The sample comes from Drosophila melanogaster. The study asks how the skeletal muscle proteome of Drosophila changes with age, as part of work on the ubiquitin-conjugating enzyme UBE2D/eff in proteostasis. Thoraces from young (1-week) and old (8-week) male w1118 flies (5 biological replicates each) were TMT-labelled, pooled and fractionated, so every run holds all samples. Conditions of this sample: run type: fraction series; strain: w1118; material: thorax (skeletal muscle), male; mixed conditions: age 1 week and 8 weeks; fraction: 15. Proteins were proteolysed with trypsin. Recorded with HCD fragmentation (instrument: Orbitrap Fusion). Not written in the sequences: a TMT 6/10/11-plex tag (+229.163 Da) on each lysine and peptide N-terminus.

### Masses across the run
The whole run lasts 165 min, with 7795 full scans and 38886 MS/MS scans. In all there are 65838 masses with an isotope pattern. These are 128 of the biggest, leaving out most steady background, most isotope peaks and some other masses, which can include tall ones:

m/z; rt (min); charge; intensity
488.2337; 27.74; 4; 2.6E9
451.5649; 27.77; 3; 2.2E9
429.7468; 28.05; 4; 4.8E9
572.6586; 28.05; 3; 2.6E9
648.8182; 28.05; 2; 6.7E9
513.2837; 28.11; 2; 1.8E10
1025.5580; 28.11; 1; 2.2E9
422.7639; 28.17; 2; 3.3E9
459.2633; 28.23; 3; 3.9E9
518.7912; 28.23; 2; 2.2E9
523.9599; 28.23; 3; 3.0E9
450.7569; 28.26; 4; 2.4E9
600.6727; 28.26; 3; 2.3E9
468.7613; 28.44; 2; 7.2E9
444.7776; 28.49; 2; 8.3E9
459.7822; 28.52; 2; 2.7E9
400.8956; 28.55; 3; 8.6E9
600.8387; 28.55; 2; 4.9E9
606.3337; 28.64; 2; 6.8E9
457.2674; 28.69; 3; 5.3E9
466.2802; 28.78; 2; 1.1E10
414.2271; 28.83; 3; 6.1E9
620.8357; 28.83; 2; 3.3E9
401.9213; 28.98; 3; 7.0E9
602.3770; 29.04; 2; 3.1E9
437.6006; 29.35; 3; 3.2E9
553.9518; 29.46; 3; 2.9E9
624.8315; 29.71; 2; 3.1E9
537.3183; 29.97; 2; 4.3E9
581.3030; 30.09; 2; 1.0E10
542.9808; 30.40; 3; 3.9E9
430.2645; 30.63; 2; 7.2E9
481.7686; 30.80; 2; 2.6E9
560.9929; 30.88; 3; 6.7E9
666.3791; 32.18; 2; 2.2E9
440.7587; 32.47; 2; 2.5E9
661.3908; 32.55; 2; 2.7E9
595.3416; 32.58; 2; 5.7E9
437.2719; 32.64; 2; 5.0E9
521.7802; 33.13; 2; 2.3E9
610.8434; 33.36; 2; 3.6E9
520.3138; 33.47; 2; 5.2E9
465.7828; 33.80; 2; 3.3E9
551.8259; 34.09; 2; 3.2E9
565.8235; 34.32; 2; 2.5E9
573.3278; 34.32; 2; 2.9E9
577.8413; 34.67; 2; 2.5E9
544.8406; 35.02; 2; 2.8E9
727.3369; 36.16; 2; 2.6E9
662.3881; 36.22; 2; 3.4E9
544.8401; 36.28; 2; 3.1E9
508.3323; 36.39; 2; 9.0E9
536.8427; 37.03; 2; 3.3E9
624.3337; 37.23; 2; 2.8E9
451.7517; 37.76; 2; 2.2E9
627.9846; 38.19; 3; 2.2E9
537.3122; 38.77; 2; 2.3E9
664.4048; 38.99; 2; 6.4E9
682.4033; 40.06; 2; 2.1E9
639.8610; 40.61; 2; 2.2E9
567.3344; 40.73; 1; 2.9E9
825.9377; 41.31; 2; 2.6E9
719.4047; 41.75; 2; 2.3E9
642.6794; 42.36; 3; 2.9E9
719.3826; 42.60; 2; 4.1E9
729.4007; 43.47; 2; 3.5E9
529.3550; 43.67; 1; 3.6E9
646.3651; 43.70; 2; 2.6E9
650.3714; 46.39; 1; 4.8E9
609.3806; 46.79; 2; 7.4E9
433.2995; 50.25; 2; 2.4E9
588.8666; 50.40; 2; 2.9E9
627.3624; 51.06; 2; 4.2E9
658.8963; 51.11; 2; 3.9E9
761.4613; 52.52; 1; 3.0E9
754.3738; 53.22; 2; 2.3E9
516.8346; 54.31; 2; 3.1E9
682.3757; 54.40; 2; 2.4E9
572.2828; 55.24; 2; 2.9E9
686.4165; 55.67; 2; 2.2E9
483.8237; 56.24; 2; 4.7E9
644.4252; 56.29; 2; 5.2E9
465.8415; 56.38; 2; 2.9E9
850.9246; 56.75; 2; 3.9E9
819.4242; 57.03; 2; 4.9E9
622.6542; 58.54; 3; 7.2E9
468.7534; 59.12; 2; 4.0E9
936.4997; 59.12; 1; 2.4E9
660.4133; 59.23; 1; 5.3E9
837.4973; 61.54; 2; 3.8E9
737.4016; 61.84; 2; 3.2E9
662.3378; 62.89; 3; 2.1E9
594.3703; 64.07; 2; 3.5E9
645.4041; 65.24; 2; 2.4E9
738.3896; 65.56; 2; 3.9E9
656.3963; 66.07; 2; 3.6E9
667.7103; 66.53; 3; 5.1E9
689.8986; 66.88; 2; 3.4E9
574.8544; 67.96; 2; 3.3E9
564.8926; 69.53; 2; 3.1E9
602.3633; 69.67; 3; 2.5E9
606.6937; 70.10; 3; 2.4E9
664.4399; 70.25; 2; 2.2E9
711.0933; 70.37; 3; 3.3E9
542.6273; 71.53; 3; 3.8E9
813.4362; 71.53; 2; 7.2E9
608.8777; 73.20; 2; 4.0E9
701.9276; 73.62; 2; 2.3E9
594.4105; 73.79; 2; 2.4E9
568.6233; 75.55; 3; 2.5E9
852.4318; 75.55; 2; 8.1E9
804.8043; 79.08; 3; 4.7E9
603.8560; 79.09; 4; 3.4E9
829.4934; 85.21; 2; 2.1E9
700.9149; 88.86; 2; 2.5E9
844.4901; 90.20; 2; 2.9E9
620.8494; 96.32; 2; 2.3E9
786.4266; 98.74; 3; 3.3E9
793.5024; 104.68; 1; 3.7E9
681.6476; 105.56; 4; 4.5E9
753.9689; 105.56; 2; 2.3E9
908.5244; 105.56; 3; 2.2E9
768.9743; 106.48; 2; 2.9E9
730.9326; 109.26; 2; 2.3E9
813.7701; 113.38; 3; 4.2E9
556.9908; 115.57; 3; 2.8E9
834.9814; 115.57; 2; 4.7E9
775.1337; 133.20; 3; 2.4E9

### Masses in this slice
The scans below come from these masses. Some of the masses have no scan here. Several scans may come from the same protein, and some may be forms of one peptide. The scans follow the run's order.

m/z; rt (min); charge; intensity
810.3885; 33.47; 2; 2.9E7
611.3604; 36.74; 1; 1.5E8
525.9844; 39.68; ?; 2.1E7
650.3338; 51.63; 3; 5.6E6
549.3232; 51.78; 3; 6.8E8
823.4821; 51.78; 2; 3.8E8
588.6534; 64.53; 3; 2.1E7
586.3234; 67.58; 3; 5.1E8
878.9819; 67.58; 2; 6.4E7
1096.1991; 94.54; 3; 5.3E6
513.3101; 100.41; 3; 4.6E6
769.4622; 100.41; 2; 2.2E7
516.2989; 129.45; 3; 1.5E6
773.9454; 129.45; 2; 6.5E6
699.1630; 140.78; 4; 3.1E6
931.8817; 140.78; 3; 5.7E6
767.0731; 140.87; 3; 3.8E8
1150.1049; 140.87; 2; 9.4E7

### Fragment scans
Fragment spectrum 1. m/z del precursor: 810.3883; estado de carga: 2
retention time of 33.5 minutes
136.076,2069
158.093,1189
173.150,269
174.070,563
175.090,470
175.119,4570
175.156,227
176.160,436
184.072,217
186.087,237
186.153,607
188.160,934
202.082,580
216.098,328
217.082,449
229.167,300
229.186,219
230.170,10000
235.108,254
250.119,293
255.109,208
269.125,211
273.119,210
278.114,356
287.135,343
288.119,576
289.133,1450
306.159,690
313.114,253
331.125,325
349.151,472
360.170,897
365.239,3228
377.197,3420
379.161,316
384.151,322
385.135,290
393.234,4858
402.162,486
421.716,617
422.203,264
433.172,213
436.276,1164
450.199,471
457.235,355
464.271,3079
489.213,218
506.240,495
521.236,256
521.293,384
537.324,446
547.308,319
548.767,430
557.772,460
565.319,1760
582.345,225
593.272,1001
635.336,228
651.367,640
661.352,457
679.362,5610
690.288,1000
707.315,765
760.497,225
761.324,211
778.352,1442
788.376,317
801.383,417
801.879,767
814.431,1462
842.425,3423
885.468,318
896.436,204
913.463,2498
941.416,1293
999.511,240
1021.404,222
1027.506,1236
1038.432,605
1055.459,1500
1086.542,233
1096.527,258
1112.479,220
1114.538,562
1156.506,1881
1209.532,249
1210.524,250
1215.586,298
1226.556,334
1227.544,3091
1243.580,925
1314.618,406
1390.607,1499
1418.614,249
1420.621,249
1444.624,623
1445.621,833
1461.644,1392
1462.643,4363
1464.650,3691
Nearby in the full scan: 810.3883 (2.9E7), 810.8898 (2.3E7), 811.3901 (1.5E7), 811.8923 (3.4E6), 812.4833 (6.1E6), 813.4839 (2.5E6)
Explained peaks: immonium Y (136.076), y1-NH3 (158.093), y1 (175.119), internal NS-H2O (184.072), internal AN (186.087), internal NS (202.082), internal TN (216.098), internal SE (217.082), intact tag (230.170), internal YA (235.108), internal NY-CO (250.119), internal ANS-H2O (255.109), internal ATN-H2O (269.125), internal ANS (273.119), internal NY (278.114), internal ATN (287.135), internal SEA (288.119), y2-NH3 (289.133), y2 (306.159), internal NSE-H2O (313.114), internal NSE (331.125), internal NYA (349.151), y3-NH3 (360.170), a1 (365.239), y3 (377.197), internal TNY (379.161), b1 (393.234), internal ANSE (402.162), a2 (436.276), internal ATNY (450.199), b2 (464.271), y4-NH3 (489.213), y4 (506.240), a3 (537.324), b3-H2O (547.308), b3 (565.319), y5 (593.272), a4 (651.367), b4-H2O (661.352), b4 (679.362), y6-NH3 (690.288), y6 (707.315), y7-NH3 (761.324), y7 (778.352), precursor-H2O++ (801.383), precursor-NH3++ (801.879), a5 (814.431), b5 (842.425), a6 (885.468), b6-NH3 (896.436), b6 (913.463), y8 (941.416), a7 (999.511), b7 (1027.506), y9-NH3 (1038.432), y9 (1055.459), a8 (1086.542), b8-H2O (1096.527), b8 (1114.538), y10 (1156.506), y11-H2O (1209.532), y11-NH3 (1210.524), a9 (1215.586), b9-NH3 (1226.556), y11 (1227.544), b9 (1243.580), b10 (1314.618)
Sequence: YATNYANSEAMR
ID confidence: very strong

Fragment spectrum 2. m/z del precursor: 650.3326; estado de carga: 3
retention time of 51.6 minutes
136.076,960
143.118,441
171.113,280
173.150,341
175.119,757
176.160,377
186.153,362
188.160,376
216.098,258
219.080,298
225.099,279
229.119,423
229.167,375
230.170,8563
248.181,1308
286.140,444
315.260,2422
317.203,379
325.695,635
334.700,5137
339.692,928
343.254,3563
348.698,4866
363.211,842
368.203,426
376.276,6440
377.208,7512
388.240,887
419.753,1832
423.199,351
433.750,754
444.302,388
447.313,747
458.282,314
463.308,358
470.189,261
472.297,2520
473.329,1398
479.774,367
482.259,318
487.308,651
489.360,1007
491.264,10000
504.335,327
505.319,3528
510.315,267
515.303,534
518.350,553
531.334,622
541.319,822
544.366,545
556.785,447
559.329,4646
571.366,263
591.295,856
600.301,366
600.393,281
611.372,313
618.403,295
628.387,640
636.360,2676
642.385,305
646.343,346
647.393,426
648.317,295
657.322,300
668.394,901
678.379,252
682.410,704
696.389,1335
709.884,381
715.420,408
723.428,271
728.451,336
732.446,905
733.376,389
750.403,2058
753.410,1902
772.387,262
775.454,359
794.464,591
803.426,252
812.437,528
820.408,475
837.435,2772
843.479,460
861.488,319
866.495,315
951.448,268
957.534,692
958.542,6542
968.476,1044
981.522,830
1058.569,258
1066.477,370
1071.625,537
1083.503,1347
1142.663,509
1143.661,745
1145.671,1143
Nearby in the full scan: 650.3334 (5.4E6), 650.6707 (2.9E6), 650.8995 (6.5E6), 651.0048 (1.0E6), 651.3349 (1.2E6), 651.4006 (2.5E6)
Explained peaks: internal GI-CO (143.118), internal GI (171.113), internal MS (219.080), internal SH (225.099), internal ID (229.119), intact tag (230.170), internal GID (286.140), a1 (315.260), b4-H2O++ (339.692), b1 (343.254), b4++ (348.698), b5-H2O++ (368.203), y1 (376.276), b5++ (377.208), internal HGID (423.199), b6++ (433.750), a2 (444.302), b2 (472.297), b7-H2O++ (482.259), y2-H2O (487.308), b7++ (491.264), y2 (505.319), a3 (531.334), b3-H2O (541.319), b8++ (556.785), b3 (559.329), b9-H2O++ (591.295), b9++ (600.301), y3 (636.360), b10-H2O++ (648.317), b10++ (657.322), a4 (668.394), b4-H2O (678.379), b4 (696.389), y4-NH3 (733.376), y4 (750.403), b5 (753.410), y5-NH3 (820.408), y5 (837.435), b6 (866.495), y6-NH3 (951.448), y6 (968.476), b7 (981.522), y7-NH3 (1066.477), y7 (1083.503)
Sequence: LESHGIDMSNMEK
ID confidence: very strong

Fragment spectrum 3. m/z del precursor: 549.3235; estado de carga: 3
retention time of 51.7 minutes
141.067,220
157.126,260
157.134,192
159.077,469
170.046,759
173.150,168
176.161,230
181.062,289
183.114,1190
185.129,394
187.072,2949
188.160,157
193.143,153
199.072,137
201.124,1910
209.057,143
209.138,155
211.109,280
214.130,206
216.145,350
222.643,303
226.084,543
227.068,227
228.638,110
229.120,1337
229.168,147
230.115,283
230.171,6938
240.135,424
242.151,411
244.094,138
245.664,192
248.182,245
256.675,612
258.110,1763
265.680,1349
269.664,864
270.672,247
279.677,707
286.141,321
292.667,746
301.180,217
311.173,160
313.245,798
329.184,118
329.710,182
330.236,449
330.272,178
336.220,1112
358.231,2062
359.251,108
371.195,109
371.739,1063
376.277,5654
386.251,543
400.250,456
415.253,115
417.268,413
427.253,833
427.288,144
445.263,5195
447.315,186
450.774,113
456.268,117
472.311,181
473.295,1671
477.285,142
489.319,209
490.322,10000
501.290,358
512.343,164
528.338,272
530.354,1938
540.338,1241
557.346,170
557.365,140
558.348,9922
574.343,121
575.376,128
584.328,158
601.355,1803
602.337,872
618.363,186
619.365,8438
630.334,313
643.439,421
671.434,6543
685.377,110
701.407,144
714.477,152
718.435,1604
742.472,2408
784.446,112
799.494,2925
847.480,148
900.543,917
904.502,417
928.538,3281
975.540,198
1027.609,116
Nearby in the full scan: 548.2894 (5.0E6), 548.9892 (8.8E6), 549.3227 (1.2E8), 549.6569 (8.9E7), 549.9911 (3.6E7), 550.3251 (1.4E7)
Explained peaks: internal IA-CO (157.134), internal GE-CO (159.077), internal SI-H2O (183.114), internal IA (185.129), internal GE (187.072), internal SI (201.124), internal EV-H2O (211.109), internal EN-H2O (226.084), internal EV (229.120), intact tag (230.171), internal IAG (242.151), internal EN (244.094), y2++ (245.664), internal AGE (258.110), internal GEV (286.141), y3-H2O++ (301.180), a1 (330.236), b1 (358.231), y1-NH3 (359.251), internal IAGE (371.195), y1 (376.277), a2 (417.268), b2-H2O (427.253), b2 (445.263), y2-H2O (472.311), y2-NH3 (473.295), y2 (490.322), a3 (530.354), b3-H2O (540.338), b3 (558.348), y9++ (601.355), y3-NH3 (602.337), y3 (619.365), a4 (643.439), b4 (671.434), y4-NH3 (701.407), a5 (714.477), y4 (718.435), b5 (742.472), b6 (799.494), y5 (847.480), a7 (900.543), y6 (904.502), b7 (928.538), y7 (975.540), b8 (1027.609)
Sequence: QSIIAGEVENK
ID confidence: very strong

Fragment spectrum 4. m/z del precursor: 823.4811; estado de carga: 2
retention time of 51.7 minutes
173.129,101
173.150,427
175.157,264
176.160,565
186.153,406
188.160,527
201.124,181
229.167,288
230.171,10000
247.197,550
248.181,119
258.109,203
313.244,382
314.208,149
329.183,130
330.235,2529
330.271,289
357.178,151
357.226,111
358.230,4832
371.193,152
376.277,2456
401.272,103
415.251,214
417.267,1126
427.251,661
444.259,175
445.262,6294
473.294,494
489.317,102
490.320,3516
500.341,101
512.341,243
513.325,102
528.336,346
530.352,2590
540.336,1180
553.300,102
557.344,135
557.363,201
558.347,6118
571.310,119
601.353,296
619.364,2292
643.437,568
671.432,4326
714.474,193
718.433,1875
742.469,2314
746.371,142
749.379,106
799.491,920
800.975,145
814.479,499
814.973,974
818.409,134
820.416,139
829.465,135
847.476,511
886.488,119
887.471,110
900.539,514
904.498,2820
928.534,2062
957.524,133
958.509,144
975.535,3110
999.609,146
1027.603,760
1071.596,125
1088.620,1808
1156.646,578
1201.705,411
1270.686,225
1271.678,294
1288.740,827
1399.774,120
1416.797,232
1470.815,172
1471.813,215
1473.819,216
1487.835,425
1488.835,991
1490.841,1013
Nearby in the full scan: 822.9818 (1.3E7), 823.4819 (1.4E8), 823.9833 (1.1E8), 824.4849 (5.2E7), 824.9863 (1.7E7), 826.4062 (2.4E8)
Same neutral mass as scan 3, in a different charge state and at about the same time. Recurring here: scan 3's y1, y2, y3, y4, y5, y6, y7 and y9++.
Explained peaks: internal SI-CO (173.129), internal SI (201.124), intact tag (230.171), internal AGE (258.109), internal SII (314.208), a1 (330.235), internal AGEV (357.178), b1 (358.230), internal IAGE (371.193), y1 (376.277), a2 (417.267), b2-H2O (427.251), b2 (445.262), y2-NH3 (473.294), y2 (490.320), a3 (530.352), b3-H2O (540.336), b3 (558.347), y9++ (601.353), y3 (619.364), a4 (643.437), b4 (671.432), a5 (714.474), y4 (718.433), b5 (742.469), b6 (799.491), precursor-H2O++ (814.479), precursor-NH3++ (814.973), y5-H2O (829.465), y5 (847.476), y6-H2O (886.488), y6-NH3 (887.471), a7 (900.539), y6 (904.498), b7 (928.534), y7-H2O (957.524), y7-NH3 (958.509), y7 (975.535), a8 (999.609), b8 (1027.603), y8-NH3 (1071.596), y8 (1088.620), b9 (1156.646), y9 (1201.705), b10 (1270.686), y10 (1288.740)
Sequence: QSIIAGEVENK
ID confidence: very strong

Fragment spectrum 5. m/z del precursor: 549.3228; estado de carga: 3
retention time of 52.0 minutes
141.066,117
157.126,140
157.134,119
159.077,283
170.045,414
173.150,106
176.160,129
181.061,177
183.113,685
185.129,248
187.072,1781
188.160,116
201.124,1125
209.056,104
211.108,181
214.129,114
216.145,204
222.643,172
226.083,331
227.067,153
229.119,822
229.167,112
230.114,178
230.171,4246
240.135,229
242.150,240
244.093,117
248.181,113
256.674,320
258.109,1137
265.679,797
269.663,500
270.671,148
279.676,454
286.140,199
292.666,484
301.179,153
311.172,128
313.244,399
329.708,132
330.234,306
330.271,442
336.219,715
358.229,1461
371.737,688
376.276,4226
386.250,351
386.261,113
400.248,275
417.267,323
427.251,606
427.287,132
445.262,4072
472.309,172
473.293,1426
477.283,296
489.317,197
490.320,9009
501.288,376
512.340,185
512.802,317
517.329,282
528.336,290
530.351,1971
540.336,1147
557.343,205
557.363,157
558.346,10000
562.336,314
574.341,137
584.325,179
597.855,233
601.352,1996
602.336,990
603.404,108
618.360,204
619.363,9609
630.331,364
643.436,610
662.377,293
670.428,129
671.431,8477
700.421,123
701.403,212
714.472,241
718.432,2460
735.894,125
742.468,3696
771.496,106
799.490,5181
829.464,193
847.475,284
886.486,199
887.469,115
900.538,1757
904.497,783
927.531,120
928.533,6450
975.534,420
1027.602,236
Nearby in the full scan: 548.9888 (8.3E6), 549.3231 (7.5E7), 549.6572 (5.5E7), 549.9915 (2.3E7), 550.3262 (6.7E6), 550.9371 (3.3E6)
The same neutral mass as scan 4, at another charge and at about the same time. The peaks in common include that scan's y1, y2, y3, y4, y5, y6, y7 and y9++.
Explained peaks: internal IA-CO (157.134), internal GE-CO (159.077), internal SI-H2O (183.113), internal IA (185.129), internal GE (187.072), internal SI (201.124), internal EV-H2O (211.108), internal EN-H2O (226.083), internal EV (229.119), intact tag (230.171), internal IAG (242.150), internal EN (244.093), internal AGE (258.109), internal GEV (286.140), y3-H2O++ (301.179), a1 (330.234), b1 (358.229), y1 (376.276), a2 (417.267), b2-H2O (427.251), b2 (445.262), y2-H2O (472.309), y2-NH3 (473.293), y2 (490.320), a3 (530.351), b3-H2O (540.336), b3 (558.346), y9++ (601.352), y3-NH3 (602.336), y3 (619.363), a4 (643.436), b4 (671.431), y4-H2O (700.421), y4-NH3 (701.403), a5 (714.472), y4 (718.432), b5 (742.468), a6 (771.496), b6 (799.490), y5-H2O (829.464), y5 (847.475), y6-H2O (886.486), y6-NH3 (887.469), a7 (900.538), y6 (904.497), b7 (928.533), y7 (975.534), b8 (1027.602)
Sequence: QSIIAGEVENK
ID confidence: very strong

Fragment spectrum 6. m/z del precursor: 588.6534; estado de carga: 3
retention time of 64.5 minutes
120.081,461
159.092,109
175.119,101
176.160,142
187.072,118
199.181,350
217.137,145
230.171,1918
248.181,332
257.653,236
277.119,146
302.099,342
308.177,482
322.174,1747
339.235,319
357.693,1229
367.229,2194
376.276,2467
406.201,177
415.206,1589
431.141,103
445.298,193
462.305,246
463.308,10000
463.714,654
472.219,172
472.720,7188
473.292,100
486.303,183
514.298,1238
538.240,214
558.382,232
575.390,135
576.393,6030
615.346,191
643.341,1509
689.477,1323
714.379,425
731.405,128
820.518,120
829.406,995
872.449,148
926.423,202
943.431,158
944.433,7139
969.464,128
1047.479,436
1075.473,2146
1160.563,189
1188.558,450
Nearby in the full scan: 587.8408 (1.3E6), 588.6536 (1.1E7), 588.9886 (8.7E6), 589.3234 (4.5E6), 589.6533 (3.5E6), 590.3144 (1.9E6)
Explained peaks: immonium F (120.081), internal AD (187.072), intact tag (230.171), b2++ (257.653), internal FE (277.119), internal ADD (302.099), b3++ (322.174), a1 (339.235), b4++ (357.693), b1 (367.229), y1 (376.276), b5-H2O++ (406.201), b5++ (415.206), internal EADD (431.141), y2-H2O (445.298), y2 (463.308), b6-H2O++ (463.714), b6++ (472.720), a2 (486.303), b2 (514.298), b7++ (538.240), y3-H2O (558.382), y3 (576.393), a3 (615.346), b3 (643.341), y4 (689.477), b4 (714.379), y5 (820.518), b5 (829.406), b6-H2O (926.423), b6 (944.433), a7 (1047.479), b7 (1075.473), a8 (1160.563), b8 (1188.558)
Sequence: HFEADDMLISK
ID confidence: very strong

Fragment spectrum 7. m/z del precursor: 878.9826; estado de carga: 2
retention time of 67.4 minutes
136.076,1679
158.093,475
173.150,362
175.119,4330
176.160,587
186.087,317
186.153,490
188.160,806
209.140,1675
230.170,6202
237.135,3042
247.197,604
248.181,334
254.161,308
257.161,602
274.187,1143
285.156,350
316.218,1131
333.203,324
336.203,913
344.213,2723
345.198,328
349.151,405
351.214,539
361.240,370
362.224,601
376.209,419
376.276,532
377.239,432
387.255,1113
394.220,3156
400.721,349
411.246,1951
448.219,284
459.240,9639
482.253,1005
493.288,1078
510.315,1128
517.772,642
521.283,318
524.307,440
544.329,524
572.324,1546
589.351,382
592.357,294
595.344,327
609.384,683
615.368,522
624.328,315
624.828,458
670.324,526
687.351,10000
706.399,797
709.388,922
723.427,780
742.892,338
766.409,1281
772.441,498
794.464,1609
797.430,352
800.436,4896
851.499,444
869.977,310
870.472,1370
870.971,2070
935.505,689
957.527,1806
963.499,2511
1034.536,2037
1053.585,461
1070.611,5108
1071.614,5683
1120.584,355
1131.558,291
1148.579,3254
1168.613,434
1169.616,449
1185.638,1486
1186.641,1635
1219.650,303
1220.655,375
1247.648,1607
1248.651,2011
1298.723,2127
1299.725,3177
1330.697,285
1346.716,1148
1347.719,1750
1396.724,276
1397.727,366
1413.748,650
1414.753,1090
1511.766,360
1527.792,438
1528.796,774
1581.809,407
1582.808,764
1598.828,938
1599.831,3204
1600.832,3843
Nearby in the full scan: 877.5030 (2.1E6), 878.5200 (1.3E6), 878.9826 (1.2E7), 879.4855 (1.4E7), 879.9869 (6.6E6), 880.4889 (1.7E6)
Explained peaks: immonium Y (136.076), y1-NH3 (158.093), y1 (175.119), internal AN (186.087), internal VH-CO (209.140), intact tag (230.170), internal VH (237.135), y2-NH3 (257.161), y2 (274.187), internal ANV (285.156), a1 (316.218), internal VVH (336.203), b1 (344.213), internal YAN (349.151), y3-NH3 (394.220), y3 (411.246), internal YANV (448.219), b2 (459.240), y4-NH3 (493.288), y4 (510.315), a3 (544.329), b3 (572.324), y5-NH3 (592.357), y5 (609.384), b4-NH3 (670.324), b4 (687.351), y6-NH3 (706.399), y6 (723.427), a5 (772.441), y7 (794.464), b5 (800.436), precursor-H2O++ (869.977), precursor-NH3++ (870.472), precursor-NH3++ isotope (870.971), a6 (935.505), y8 (957.527), b6 (963.499), b7 (1034.536), y9-NH3 (1053.585), y9 (1070.611), y9 isotope (1071.614), a8 (1120.584), b8-NH3 (1131.558), b8 (1148.579), y10-NH3 (1168.613), y10-NH3 isotope (1169.616), y10 (1185.638), y10 isotope (1186.641), a9 (1219.650), a9 isotope (1220.655), b9 (1247.648), b9 isotope (1248.651), y11 (1298.723), y11 isotope (1299.725), b10 (1346.716), b10 isotope (1347.719), y12-NH3 (1396.724), y12-NH3 isotope (1397.727), y12 (1413.748), y12 isotope (1414.753)
Sequence: NDLDLYANVVHVR
ID confidence: very strong

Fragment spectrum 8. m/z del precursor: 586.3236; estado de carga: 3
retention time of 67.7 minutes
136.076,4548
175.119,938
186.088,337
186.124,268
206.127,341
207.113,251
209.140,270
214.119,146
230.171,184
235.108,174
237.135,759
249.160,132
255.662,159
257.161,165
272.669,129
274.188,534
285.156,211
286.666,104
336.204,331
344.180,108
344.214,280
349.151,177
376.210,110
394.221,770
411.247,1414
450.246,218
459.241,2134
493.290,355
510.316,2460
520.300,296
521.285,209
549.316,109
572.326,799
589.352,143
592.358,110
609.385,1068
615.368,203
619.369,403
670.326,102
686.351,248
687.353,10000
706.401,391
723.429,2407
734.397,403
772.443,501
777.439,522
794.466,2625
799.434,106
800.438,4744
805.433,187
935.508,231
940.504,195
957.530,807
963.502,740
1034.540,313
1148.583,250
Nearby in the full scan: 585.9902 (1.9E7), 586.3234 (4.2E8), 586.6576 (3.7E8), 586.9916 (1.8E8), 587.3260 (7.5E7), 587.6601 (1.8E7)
Same neutral mass as scan 7, at another charge and at about the same time. Shared peaks include scan 7's y1, y2, y3, y4, y5, y6, y7 and y8.
Explained peaks: immonium Y (136.076), y1 (175.119), internal AN (186.088), internal NV-CO (186.124), y3++ (206.127), internal YA-CO (207.113), internal VH-CO (209.140), internal NV (214.119), intact tag (230.171), internal YA (235.108), internal VH (237.135), y4++ (255.662), y2-NH3 (257.161), y2 (274.188), internal ANV (285.156), internal VVH (336.204), b1 (344.214), internal YAN (349.151), y3-NH3 (394.221), y3 (411.247), internal NVVH (450.246), b2 (459.241), y4-NH3 (493.290), y4 (510.316), b3 (572.326), y5-NH3 (592.358), y5 (609.385), b4-NH3 (670.326), b4 (687.353), y6-NH3 (706.401), y6 (723.429), a5 (772.443), y7-NH3 (777.439), y7 (794.466), b5 (800.438), a6 (935.508), y8-NH3 (940.504), y8 (957.530), b6 (963.502), b7 (1034.540), b8 (1148.583)
Sequence: NDLDLYANVVHVR
ID confidence: very strong

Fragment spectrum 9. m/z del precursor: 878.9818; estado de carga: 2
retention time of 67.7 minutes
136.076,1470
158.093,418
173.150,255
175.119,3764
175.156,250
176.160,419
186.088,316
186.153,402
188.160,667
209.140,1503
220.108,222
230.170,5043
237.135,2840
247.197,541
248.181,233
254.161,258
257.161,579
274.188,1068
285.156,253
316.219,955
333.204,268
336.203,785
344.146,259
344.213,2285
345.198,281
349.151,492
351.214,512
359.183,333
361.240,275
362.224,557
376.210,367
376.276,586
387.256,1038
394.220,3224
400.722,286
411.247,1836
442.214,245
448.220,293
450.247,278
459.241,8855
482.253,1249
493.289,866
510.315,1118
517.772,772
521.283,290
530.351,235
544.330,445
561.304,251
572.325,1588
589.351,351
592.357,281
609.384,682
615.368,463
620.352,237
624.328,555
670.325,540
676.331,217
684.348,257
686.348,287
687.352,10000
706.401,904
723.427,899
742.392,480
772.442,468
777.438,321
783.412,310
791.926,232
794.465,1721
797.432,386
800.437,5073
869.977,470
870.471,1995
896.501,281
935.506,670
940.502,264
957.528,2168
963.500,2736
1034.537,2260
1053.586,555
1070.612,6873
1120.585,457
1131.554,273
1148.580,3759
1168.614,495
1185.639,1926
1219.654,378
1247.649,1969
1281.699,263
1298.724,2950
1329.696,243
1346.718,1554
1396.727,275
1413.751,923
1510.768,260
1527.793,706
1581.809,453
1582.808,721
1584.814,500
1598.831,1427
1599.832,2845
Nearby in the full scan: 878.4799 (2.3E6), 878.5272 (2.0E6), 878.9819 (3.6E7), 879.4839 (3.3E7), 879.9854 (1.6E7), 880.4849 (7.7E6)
The same neutral mass as scan 8, at another charge and at about the same time. The peaks in common include scan 8's y1, y2, y3, y4, y5, y6, y7 and y8.
Explained peaks: immonium Y (136.076), y1-NH3 (158.093), y1 (175.119), internal AN (186.088), internal VH-CO (209.140), intact tag (230.170), internal VH (237.135), y2-NH3 (257.161), y2 (274.188), internal ANV (285.156), a1 (316.219), internal VVH (336.203), internal DLD (344.146), b1 (344.213), internal YAN (349.151), y3-NH3 (394.220), y3 (411.247), b2-NH3 (442.214), internal YANV (448.220), internal NVVH (450.247), b2 (459.241), y4-NH3 (493.289), y4 (510.315), a3 (544.330), b3 (572.325), y5-NH3 (592.357), y5 (609.384), b4-NH3 (670.325), b4 (687.352), y6-NH3 (706.401), y6 (723.427), b11++ (742.392), a5 (772.442), y7-NH3 (777.438), b5-NH3 (783.412), b12++ (791.926), y7 (794.465), b5 (800.437), precursor-H2O++ (869.977), precursor-NH3++ (870.471), a6 (935.506), y8-NH3 (940.502), y8 (957.528), b6 (963.500), b7 (1034.537), y9-NH3 (1053.586), y9 (1070.612), a8 (1120.585), b8-NH3 (1131.554), b8 (1148.580), y10-NH3 (1168.614), y10 (1185.639), a9 (1219.654), b9 (1247.649), y11-NH3 (1281.699), y11 (1298.724), b10-NH3 (1329.696), b10 (1346.718), y12-NH3 (1396.727), y12 (1413.751)
Sequence: NDLDLYANVVHVR
ID confidence: very strong

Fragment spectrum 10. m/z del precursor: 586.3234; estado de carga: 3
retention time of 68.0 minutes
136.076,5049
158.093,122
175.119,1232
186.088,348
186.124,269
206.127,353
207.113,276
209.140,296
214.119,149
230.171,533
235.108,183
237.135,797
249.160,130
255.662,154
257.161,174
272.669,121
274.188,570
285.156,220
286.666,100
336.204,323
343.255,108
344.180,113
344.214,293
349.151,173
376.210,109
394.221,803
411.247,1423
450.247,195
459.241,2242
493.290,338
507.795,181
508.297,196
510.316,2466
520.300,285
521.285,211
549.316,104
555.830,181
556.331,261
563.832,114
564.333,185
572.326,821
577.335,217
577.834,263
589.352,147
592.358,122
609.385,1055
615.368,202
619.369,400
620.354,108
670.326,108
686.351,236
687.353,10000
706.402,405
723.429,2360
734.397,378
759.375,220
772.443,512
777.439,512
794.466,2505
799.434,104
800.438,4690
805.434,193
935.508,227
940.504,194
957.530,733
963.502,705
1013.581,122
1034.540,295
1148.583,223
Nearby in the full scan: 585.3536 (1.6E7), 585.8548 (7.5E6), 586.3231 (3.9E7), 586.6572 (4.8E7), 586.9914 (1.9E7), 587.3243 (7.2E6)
Same precursor as scan 8 and at about the same time. The peaks in common include scan 8's y3, y3++, y4, y4++, y5, y6, y7 and y8.
Explained peaks: immonium Y (136.076), y1-NH3 (158.093), y1 (175.119), internal AN (186.088), internal NV-CO (186.124), y3++ (206.127), internal YA-CO (207.113), internal VH-CO (209.140), internal NV (214.119), intact tag (230.171), internal YA (235.108), internal VH (237.135), y4++ (255.662), y2-NH3 (257.161), y2 (274.188), internal ANV (285.156), internal VVH (336.204), b1 (344.214), internal YAN (349.151), y3-NH3 (394.221), y3 (411.247), internal NVVH (450.247), b2 (459.241), y4-NH3 (493.290), y4 (510.316), b3 (572.326), y5-NH3 (592.358), y5 (609.385), b4-NH3 (670.326), b4 (687.353), y6-NH3 (706.402), y6 (723.429), a5 (772.443), y7-NH3 (777.439), y7 (794.466), b5 (800.438), a6 (935.508), y8-NH3 (940.504), y8 (957.530), b6 (963.502), b7 (1034.540), b8 (1148.583)
Sequence: NDLDLYANVVHVR
ID confidence: very strong

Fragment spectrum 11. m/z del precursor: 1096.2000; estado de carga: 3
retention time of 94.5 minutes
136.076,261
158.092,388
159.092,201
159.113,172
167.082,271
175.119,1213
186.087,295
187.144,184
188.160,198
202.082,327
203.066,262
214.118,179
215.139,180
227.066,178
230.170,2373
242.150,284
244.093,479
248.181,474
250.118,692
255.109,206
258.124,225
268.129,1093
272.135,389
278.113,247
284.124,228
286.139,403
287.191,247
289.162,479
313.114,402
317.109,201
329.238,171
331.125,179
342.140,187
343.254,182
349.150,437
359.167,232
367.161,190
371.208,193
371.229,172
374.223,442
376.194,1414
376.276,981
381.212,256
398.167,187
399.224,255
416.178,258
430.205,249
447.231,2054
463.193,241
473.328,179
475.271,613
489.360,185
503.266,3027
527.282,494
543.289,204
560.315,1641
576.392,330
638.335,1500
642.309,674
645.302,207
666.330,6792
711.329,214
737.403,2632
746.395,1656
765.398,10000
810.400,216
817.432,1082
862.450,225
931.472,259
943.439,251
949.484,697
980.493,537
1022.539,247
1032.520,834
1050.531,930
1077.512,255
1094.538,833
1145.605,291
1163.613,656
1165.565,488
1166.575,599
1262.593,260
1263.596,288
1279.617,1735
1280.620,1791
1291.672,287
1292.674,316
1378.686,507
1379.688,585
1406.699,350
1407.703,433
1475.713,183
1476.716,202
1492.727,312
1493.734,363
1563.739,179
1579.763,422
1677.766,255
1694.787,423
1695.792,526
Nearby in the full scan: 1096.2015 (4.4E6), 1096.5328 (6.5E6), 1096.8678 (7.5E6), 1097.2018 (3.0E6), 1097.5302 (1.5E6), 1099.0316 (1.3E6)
Explained peaks: immonium Y (136.076), y1-NH3 (158.092), immonium W (159.092), y1 (175.119), internal NA (186.087), internal TL-CO (187.144), internal SN (202.082), internal DS (203.066), internal NV (214.118), internal TL (215.139), intact tag (230.170), internal LQ (242.150), internal QD (244.093), internal NY-CO (250.118), internal AW (258.124), internal PST-H2O (268.129), y2-NH3 (272.135), internal NY (278.113), internal PST (286.139), b1 (287.191), y2 (289.162), internal QDS-H2O (313.114), internal DSN (317.109), internal QDS (331.125), internal ANY (349.150), y3-NH3 (359.167), internal AWL (371.208), b2 (374.223), y3 (376.194), internal PSTL (399.224), internal VDSN (416.178), y4-NH3 (430.205), y4 (447.231), internal NANY (463.193), a3 (475.271), b3 (503.266), internal PSTLQ (527.282), y5-NH3 (543.289), y5 (560.315), a4 (638.335), internal PSTLQD (642.309), b4 (666.330), a5 (737.403), y6 (746.395), b5 (765.398), y7 (817.432), b6 (862.450), b7-H2O (931.472), b7 (949.484), y8 (980.493), a8 (1022.539), b8-H2O (1032.520), b8 (1050.531), y9-NH3 (1077.512), y9 (1094.538), b9-H2O (1145.605), b9 (1163.613), y10 (1165.565), y10 isotope (1166.575), y11-NH3 (1262.593), y11-NH3 isotope (1263.596), y11 (1279.617), y11 isotope (1280.620), b10 (1291.672), b10 isotope (1292.674), y12 (1378.686), y12 isotope (1379.688), b11 (1406.699), b11 isotope (1407.703), b12-H2O (1475.713), b12-NH3 (1476.716), y13 (1492.727), b12 (1493.734), y14 (1579.763), y15-NH3 (1677.766), y15 (1694.787), y15 isotope (1695.792)
Sequence: GSEYVPSTLQDSVDSNVNANYAWLASNR
ID confidence: very strong

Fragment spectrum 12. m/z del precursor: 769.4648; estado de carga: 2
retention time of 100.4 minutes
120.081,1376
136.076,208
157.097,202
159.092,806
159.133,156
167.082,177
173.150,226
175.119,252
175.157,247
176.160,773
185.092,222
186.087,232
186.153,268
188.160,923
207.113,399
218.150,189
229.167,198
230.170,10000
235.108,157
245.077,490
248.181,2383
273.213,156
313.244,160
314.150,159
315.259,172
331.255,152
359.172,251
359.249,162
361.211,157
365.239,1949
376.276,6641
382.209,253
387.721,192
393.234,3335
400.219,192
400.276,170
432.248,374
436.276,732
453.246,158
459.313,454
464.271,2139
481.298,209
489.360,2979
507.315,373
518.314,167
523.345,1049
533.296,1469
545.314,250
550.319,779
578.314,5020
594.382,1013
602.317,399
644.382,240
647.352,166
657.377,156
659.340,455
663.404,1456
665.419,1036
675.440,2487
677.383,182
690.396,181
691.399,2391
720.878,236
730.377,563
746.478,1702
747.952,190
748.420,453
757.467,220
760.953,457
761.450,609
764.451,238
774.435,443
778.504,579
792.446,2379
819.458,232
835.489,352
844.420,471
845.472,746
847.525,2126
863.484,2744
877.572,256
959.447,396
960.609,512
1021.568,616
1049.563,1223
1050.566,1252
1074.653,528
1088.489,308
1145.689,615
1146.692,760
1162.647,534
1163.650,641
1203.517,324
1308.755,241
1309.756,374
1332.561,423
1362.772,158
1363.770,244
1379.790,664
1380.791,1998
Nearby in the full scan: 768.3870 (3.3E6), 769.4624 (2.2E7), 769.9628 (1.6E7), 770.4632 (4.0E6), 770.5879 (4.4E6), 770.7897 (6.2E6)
Explained peaks: immonium Y (136.076), immonium W (159.092), internal AN (186.087), intact tag (230.170), internal TAW (359.172), y1-NH3 (359.249), a1 (365.239), y1 (376.276), b1 (393.234), internal ANIT (400.219), a2 (436.276), b2 (464.271), y2 (489.360), a3 (550.319), b3 (578.314), a4 (663.404), y3 (675.440), b4 (691.399), y4 (746.478), precursor-NH3++ (760.953), precursor-NH3++ isotope (761.450), a5 (764.451), b5-H2O (774.435), b5 (792.446), a6 (835.489), b6-H2O (845.472), y5 (847.525), b6 (863.484), y6 (960.609), a7 (1021.568), b7 (1049.563), b7 isotope (1050.566), y7 (1074.653), y8 (1145.689), y8 isotope (1146.692), b8 (1162.647), b8 isotope (1163.650)
Sequence: YANITAWIK
ID confidence: very strong

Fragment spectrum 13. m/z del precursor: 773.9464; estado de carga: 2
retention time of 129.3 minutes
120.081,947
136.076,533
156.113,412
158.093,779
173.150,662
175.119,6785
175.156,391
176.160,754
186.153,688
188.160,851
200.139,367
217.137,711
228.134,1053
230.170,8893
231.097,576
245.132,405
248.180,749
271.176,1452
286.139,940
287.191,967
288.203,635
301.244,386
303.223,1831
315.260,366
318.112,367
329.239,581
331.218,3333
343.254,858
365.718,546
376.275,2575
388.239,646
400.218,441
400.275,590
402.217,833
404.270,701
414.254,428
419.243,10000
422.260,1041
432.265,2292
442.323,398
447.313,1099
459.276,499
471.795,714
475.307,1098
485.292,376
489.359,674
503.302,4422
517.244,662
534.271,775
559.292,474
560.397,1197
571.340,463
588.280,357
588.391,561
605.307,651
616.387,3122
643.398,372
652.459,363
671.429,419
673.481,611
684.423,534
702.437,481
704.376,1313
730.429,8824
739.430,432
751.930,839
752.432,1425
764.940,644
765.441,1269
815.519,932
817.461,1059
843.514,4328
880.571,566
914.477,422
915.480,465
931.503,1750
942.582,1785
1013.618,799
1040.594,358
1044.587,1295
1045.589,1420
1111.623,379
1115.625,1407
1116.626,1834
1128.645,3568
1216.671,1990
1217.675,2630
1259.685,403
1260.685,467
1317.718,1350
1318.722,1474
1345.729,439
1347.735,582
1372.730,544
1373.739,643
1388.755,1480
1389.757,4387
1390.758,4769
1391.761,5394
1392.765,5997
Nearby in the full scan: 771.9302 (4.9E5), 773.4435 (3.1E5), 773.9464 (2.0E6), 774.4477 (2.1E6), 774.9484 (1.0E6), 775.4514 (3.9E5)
Explained peaks: y1-NH3 (158.093), y1 (175.119), internal LN-CO (200.139), internal ML-CO (217.137), internal LN (228.134), intact tag (230.170), internal ML (245.132), y2-NH3 (271.176), internal VAD (286.139), y2 (288.203), a1 (303.223), internal ADM (318.112), b1 (331.218), internal TALN (400.218), y3-NH3 (402.217), a2 (404.270), b2-H2O (414.254), y3 (419.243), b2 (432.265), a3 (475.307), b3-H2O (485.292), b3 (503.302), y4-NH3 (517.244), y4 (534.271), y5-NH3 (588.280), a4 (588.391), y5 (605.307), b4 (616.387), a5 (702.437), y6 (704.376), b5 (730.429), precursor-H2O++ (764.940), a6 (815.519), y7 (817.461), b6 (843.514), y8-NH3 (914.477), y8-NH3 isotope (915.480), y8 (931.503), b7 (942.582), b8 (1013.618), y9 (1044.587), y9 isotope (1045.589), b9-NH3 (1111.623), y10 (1115.625), y10 isotope (1116.626), b9 (1128.645), y11 (1216.671), y11 isotope (1217.675), b10 (1259.685), b10 isotope (1260.685)
Sequence: TTALNIVADMLR
ID confidence: very strong

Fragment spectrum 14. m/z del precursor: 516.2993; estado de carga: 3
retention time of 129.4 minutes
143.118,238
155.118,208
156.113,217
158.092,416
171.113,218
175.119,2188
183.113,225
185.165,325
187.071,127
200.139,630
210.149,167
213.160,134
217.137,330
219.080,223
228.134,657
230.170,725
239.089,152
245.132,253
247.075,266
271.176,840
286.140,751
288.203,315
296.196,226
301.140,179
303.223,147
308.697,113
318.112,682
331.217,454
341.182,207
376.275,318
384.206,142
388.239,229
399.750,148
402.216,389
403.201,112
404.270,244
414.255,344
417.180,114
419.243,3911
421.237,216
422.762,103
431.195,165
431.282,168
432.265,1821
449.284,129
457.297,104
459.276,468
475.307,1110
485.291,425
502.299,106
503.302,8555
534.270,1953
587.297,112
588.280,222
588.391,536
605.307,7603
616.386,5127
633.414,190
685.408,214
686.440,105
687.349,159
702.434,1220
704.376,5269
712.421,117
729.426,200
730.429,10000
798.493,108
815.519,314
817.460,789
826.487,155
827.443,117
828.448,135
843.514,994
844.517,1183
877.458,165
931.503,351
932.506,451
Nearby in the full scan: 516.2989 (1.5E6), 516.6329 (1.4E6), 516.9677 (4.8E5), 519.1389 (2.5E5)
Same neutral mass as scan 13, at another charge and at about the same time. Recurring here: scan 13's y1, y2, y3, y4, y5, y6, y7 and y8.
Explained peaks: internal VA-CO (143.118), y1-NH3 (158.092), internal VA (171.113), y1 (175.119), internal IV-CO (185.165), internal AD (187.071), internal LN-CO (200.139), internal IV (213.160), internal ML-CO (217.137), internal DM-CO (219.080), internal LN (228.134), intact tag (230.170), internal ML (245.132), internal DM (247.075), y2-NH3 (271.176), internal VAD (286.140), y2 (288.203), a1 (303.223), internal ADM (318.112), b1 (331.217), y3-NH3 (402.216), a2 (404.270), b2-H2O (414.255), internal VADM (417.180), y3 (419.243), internal ADML (431.195), b2 (432.265), a3 (475.307), b3-H2O (485.291), b3 (503.302), y4 (534.270), y5-H2O (587.297), y5-NH3 (588.280), a4 (588.391), y5 (605.307), b4 (616.386), y6-NH3 (687.349), a5 (702.434), y6 (704.376), b5-H2O (712.421), b5 (730.429), a6 (815.519), y7 (817.460), b6-NH3 (826.487), b6 (843.514), y8 (931.503)
Sequence: TTALNIVADMLR
ID confidence: very strong

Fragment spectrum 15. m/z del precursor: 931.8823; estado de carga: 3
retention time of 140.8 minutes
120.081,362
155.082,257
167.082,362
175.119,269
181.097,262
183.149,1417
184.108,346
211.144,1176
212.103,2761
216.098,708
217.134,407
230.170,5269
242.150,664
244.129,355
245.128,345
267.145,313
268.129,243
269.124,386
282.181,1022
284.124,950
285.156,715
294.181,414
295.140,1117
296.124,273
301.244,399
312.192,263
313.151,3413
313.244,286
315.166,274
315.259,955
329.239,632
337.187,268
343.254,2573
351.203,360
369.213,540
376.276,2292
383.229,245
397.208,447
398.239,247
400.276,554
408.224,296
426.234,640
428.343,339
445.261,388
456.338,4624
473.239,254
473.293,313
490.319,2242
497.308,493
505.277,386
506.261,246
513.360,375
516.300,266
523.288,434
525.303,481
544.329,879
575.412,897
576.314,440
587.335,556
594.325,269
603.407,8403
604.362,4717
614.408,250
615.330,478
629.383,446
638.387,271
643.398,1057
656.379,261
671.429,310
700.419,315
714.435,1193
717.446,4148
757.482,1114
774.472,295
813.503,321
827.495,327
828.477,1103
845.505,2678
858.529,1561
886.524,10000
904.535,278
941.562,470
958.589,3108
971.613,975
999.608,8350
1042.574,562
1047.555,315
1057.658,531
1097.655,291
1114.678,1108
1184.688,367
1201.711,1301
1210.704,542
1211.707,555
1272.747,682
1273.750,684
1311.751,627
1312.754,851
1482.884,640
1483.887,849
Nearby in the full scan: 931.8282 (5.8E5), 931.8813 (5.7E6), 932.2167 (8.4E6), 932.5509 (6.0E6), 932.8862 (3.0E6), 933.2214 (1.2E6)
Explained peaks: immonium F (120.081), internal PG (155.082), internal IP-CO (183.149), internal PN-CO (184.108), internal IP (211.144), internal PN (212.103), internal NT (216.098), internal FP-CO (217.134), intact tag (230.170), internal LQ (242.150), internal SGV (244.129), internal FP (245.128), internal PLA (282.181), internal PGE (284.124), internal TPL-H2O (294.181), internal PNT-H2O (295.140), internal TPL (312.192), internal PNT (313.151), internal ASGV (315.166), a1 (315.259), b1 (343.254), internal PLAS (369.213), y1 (376.276), internal TPLA (383.229), internal PGEI (397.208), internal GVLQ (398.239), internal IPNT (426.234), a2 (428.343), b2 (456.338), y2-NH3 (473.293), y2 (490.319), internal PNTPL (523.288), internal PLASGV (525.303), a3 (575.412), y3-NH3 (587.335), internal PNTPLA (594.325), b3 (603.407), y3 (604.362), y4-NH3 (700.419), y4 (717.446), b5 (757.482), y5-NH3 (828.477), y5 (845.505), a6 (858.529), b6 (886.524), y6-NH3 (941.562), y6 (958.589), a7 (971.613), b7 (999.608), y7 (1057.658), y8-NH3 (1097.655), y8 (1114.678), y9-NH3 (1184.688), y9 (1201.711), b9 (1210.704), b9 isotope (1211.707), y10 (1272.747), y10 isotope (1273.750), b10 (1311.751), b10 isotope (1312.754), y12 (1482.884), y12 isotope (1483.887)
Sequence: ILFPGEIPNTPLASGVLQLNNK
ID confidence: very strong

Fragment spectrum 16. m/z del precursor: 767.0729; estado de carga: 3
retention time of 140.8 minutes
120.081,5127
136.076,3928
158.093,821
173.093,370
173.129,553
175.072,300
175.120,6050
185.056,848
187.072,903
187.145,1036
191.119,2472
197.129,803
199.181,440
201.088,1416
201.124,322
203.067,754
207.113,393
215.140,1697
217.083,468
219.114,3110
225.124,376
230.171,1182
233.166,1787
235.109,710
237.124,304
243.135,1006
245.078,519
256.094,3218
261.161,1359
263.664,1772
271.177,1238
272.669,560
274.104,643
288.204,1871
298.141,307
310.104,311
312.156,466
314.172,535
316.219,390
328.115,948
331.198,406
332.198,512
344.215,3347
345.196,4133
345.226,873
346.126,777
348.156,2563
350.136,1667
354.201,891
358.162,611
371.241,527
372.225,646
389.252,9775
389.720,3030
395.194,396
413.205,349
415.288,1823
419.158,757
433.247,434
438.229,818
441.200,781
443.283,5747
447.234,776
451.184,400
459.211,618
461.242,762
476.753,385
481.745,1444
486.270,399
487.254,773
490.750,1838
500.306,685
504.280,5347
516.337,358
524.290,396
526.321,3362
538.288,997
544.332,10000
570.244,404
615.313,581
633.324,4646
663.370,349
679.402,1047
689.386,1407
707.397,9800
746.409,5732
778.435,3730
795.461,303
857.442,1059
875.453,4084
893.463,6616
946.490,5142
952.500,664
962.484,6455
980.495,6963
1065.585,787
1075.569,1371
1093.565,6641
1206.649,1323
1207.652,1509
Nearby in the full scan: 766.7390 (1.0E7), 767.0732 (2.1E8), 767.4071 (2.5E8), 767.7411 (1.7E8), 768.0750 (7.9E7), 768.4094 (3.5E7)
Explained peaks: immonium F (120.081), immonium Y (136.076), y1-NH3 (158.093), internal AE-CO (173.093), internal VT-CO (173.129), internal DS-CO (175.072), y1 (175.120), internal DS-H2O (185.056), internal AD (187.072), internal TI-CO (187.145), internal FA-CO (191.119), internal TI-H2O (197.129), internal AE (201.088), internal VT (201.124), internal DS (203.067), internal YA-CO (207.113), internal TI (215.140), internal DT (217.083), internal FA (219.114), internal EI-H2O (225.124), intact tag (230.171), internal IF-CO (233.166), internal YA (235.109), internal EI (243.135), internal ED (245.078), internal ADS-H2O (256.094), internal IF (261.161), y2-NH3 (271.177), internal ADS (274.104), y2 (288.204), internal AEI (314.172), a1 (316.219), internal EDT-H2O (328.115), internal IFA (332.198), b1 (344.215), internal EDT (346.126), internal FAE (348.156), internal YAD (350.136), internal IED (358.162), y3-H2O (371.241), y3-NH3 (372.225), y3 (389.252), a2 (415.288), y7++ (438.229), b2 (443.283), internal TYAD (451.184), internal IEDT (459.211), internal IFAE (461.242), y4-H2O (486.270), y4-NH3 (487.254), y4 (504.280), a3 (516.337), b3-H2O (526.321), b3 (544.332), y5-H2O (615.313), y5 (633.324), a4 (679.402), b4-H2O (689.386), b4 (707.397), y6 (746.409), b5 (778.435), y7-H2O (857.442), y7 (875.453), b6 (893.463), y8 (946.490), a7 (952.500), b7-H2O (962.484), b7 (980.495), b8-H2O (1075.569)
Sequence: NVTYADSLIFAEIEDTIR
ID confidence: very strong

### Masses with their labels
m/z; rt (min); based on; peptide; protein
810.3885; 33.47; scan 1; YATNYANSEAMR; Trans-1,2-dihydrobenzene-1,2-diol dehydrogenase (Q9VQB4)
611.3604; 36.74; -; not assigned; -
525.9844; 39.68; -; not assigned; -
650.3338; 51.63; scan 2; LESHGIDMSNMEK; nudE
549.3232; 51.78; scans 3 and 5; QSIIAGEVENK; Trans-1,2-dihydrobenzene-1,2-diol dehydrogenase (Q9VQB4)
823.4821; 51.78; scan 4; QSIIAGEVENK; Trans-1,2-dihydrobenzene-1,2-diol dehydrogenase (Q9VQB4)
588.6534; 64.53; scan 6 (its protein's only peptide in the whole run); HFEADDMLISK; eIF5B (rests on one peptide)
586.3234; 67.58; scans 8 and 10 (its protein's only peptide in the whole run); NDLDLYANVVHVR; Idh3b (rests on one peptide)
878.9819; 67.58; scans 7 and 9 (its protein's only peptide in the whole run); NDLDLYANVVHVR; Idh3b (rests on one peptide)
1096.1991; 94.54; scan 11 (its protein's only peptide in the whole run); GSEYVPSTLQDSVDSNVNANYAWLASNR; Aminopeptidase (Q8MRN5) (rests on one peptide)
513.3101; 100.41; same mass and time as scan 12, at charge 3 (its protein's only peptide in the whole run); YANITAWIK; GstE8 (rests on one peptide)
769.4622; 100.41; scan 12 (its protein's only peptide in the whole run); YANITAWIK; GstE8 (rests on one peptide)
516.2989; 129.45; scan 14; TTALNIVADMLR; nudE
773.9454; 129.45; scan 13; TTALNIVADMLR; nudE
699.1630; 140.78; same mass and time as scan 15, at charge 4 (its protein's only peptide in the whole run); ILFPGEIPNTPLASGVLQLNNK; Uncharacterized protein, isoform B (A1Z9K0) (rests on one peptide)
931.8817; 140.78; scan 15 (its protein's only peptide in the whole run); ILFPGEIPNTPLASGVLQLNNK; Uncharacterized protein, isoform B (A1Z9K0) (rests on one peptide)
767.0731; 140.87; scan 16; NVTYADSLIFAEIEDTIR; Trans-1,2-dihydrobenzene-1,2-diol dehydrogenase (Q9VQB4)
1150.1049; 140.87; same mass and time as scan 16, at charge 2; NVTYADSLIFAEIEDTIR; Trans-1,2-dihydrobenzene-1,2-diol dehydrogenase (Q9VQB4)

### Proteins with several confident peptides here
- Scans 1, 3, 4, 5 and 16: 3 peptides of Trans-1,2-dihydrobenzene-1,2-diol dehydrogenase (Dmel\CG3609, Q9VQB4). These scans cover residues 276-287 and 295-323 of its 335 residues.
- Scans 2, 13 and 14: 2 peptides of NudE, isoform C (nudE, A8JNQ1). These scans cover residues 81-93 and 272-283 of its 377 residues.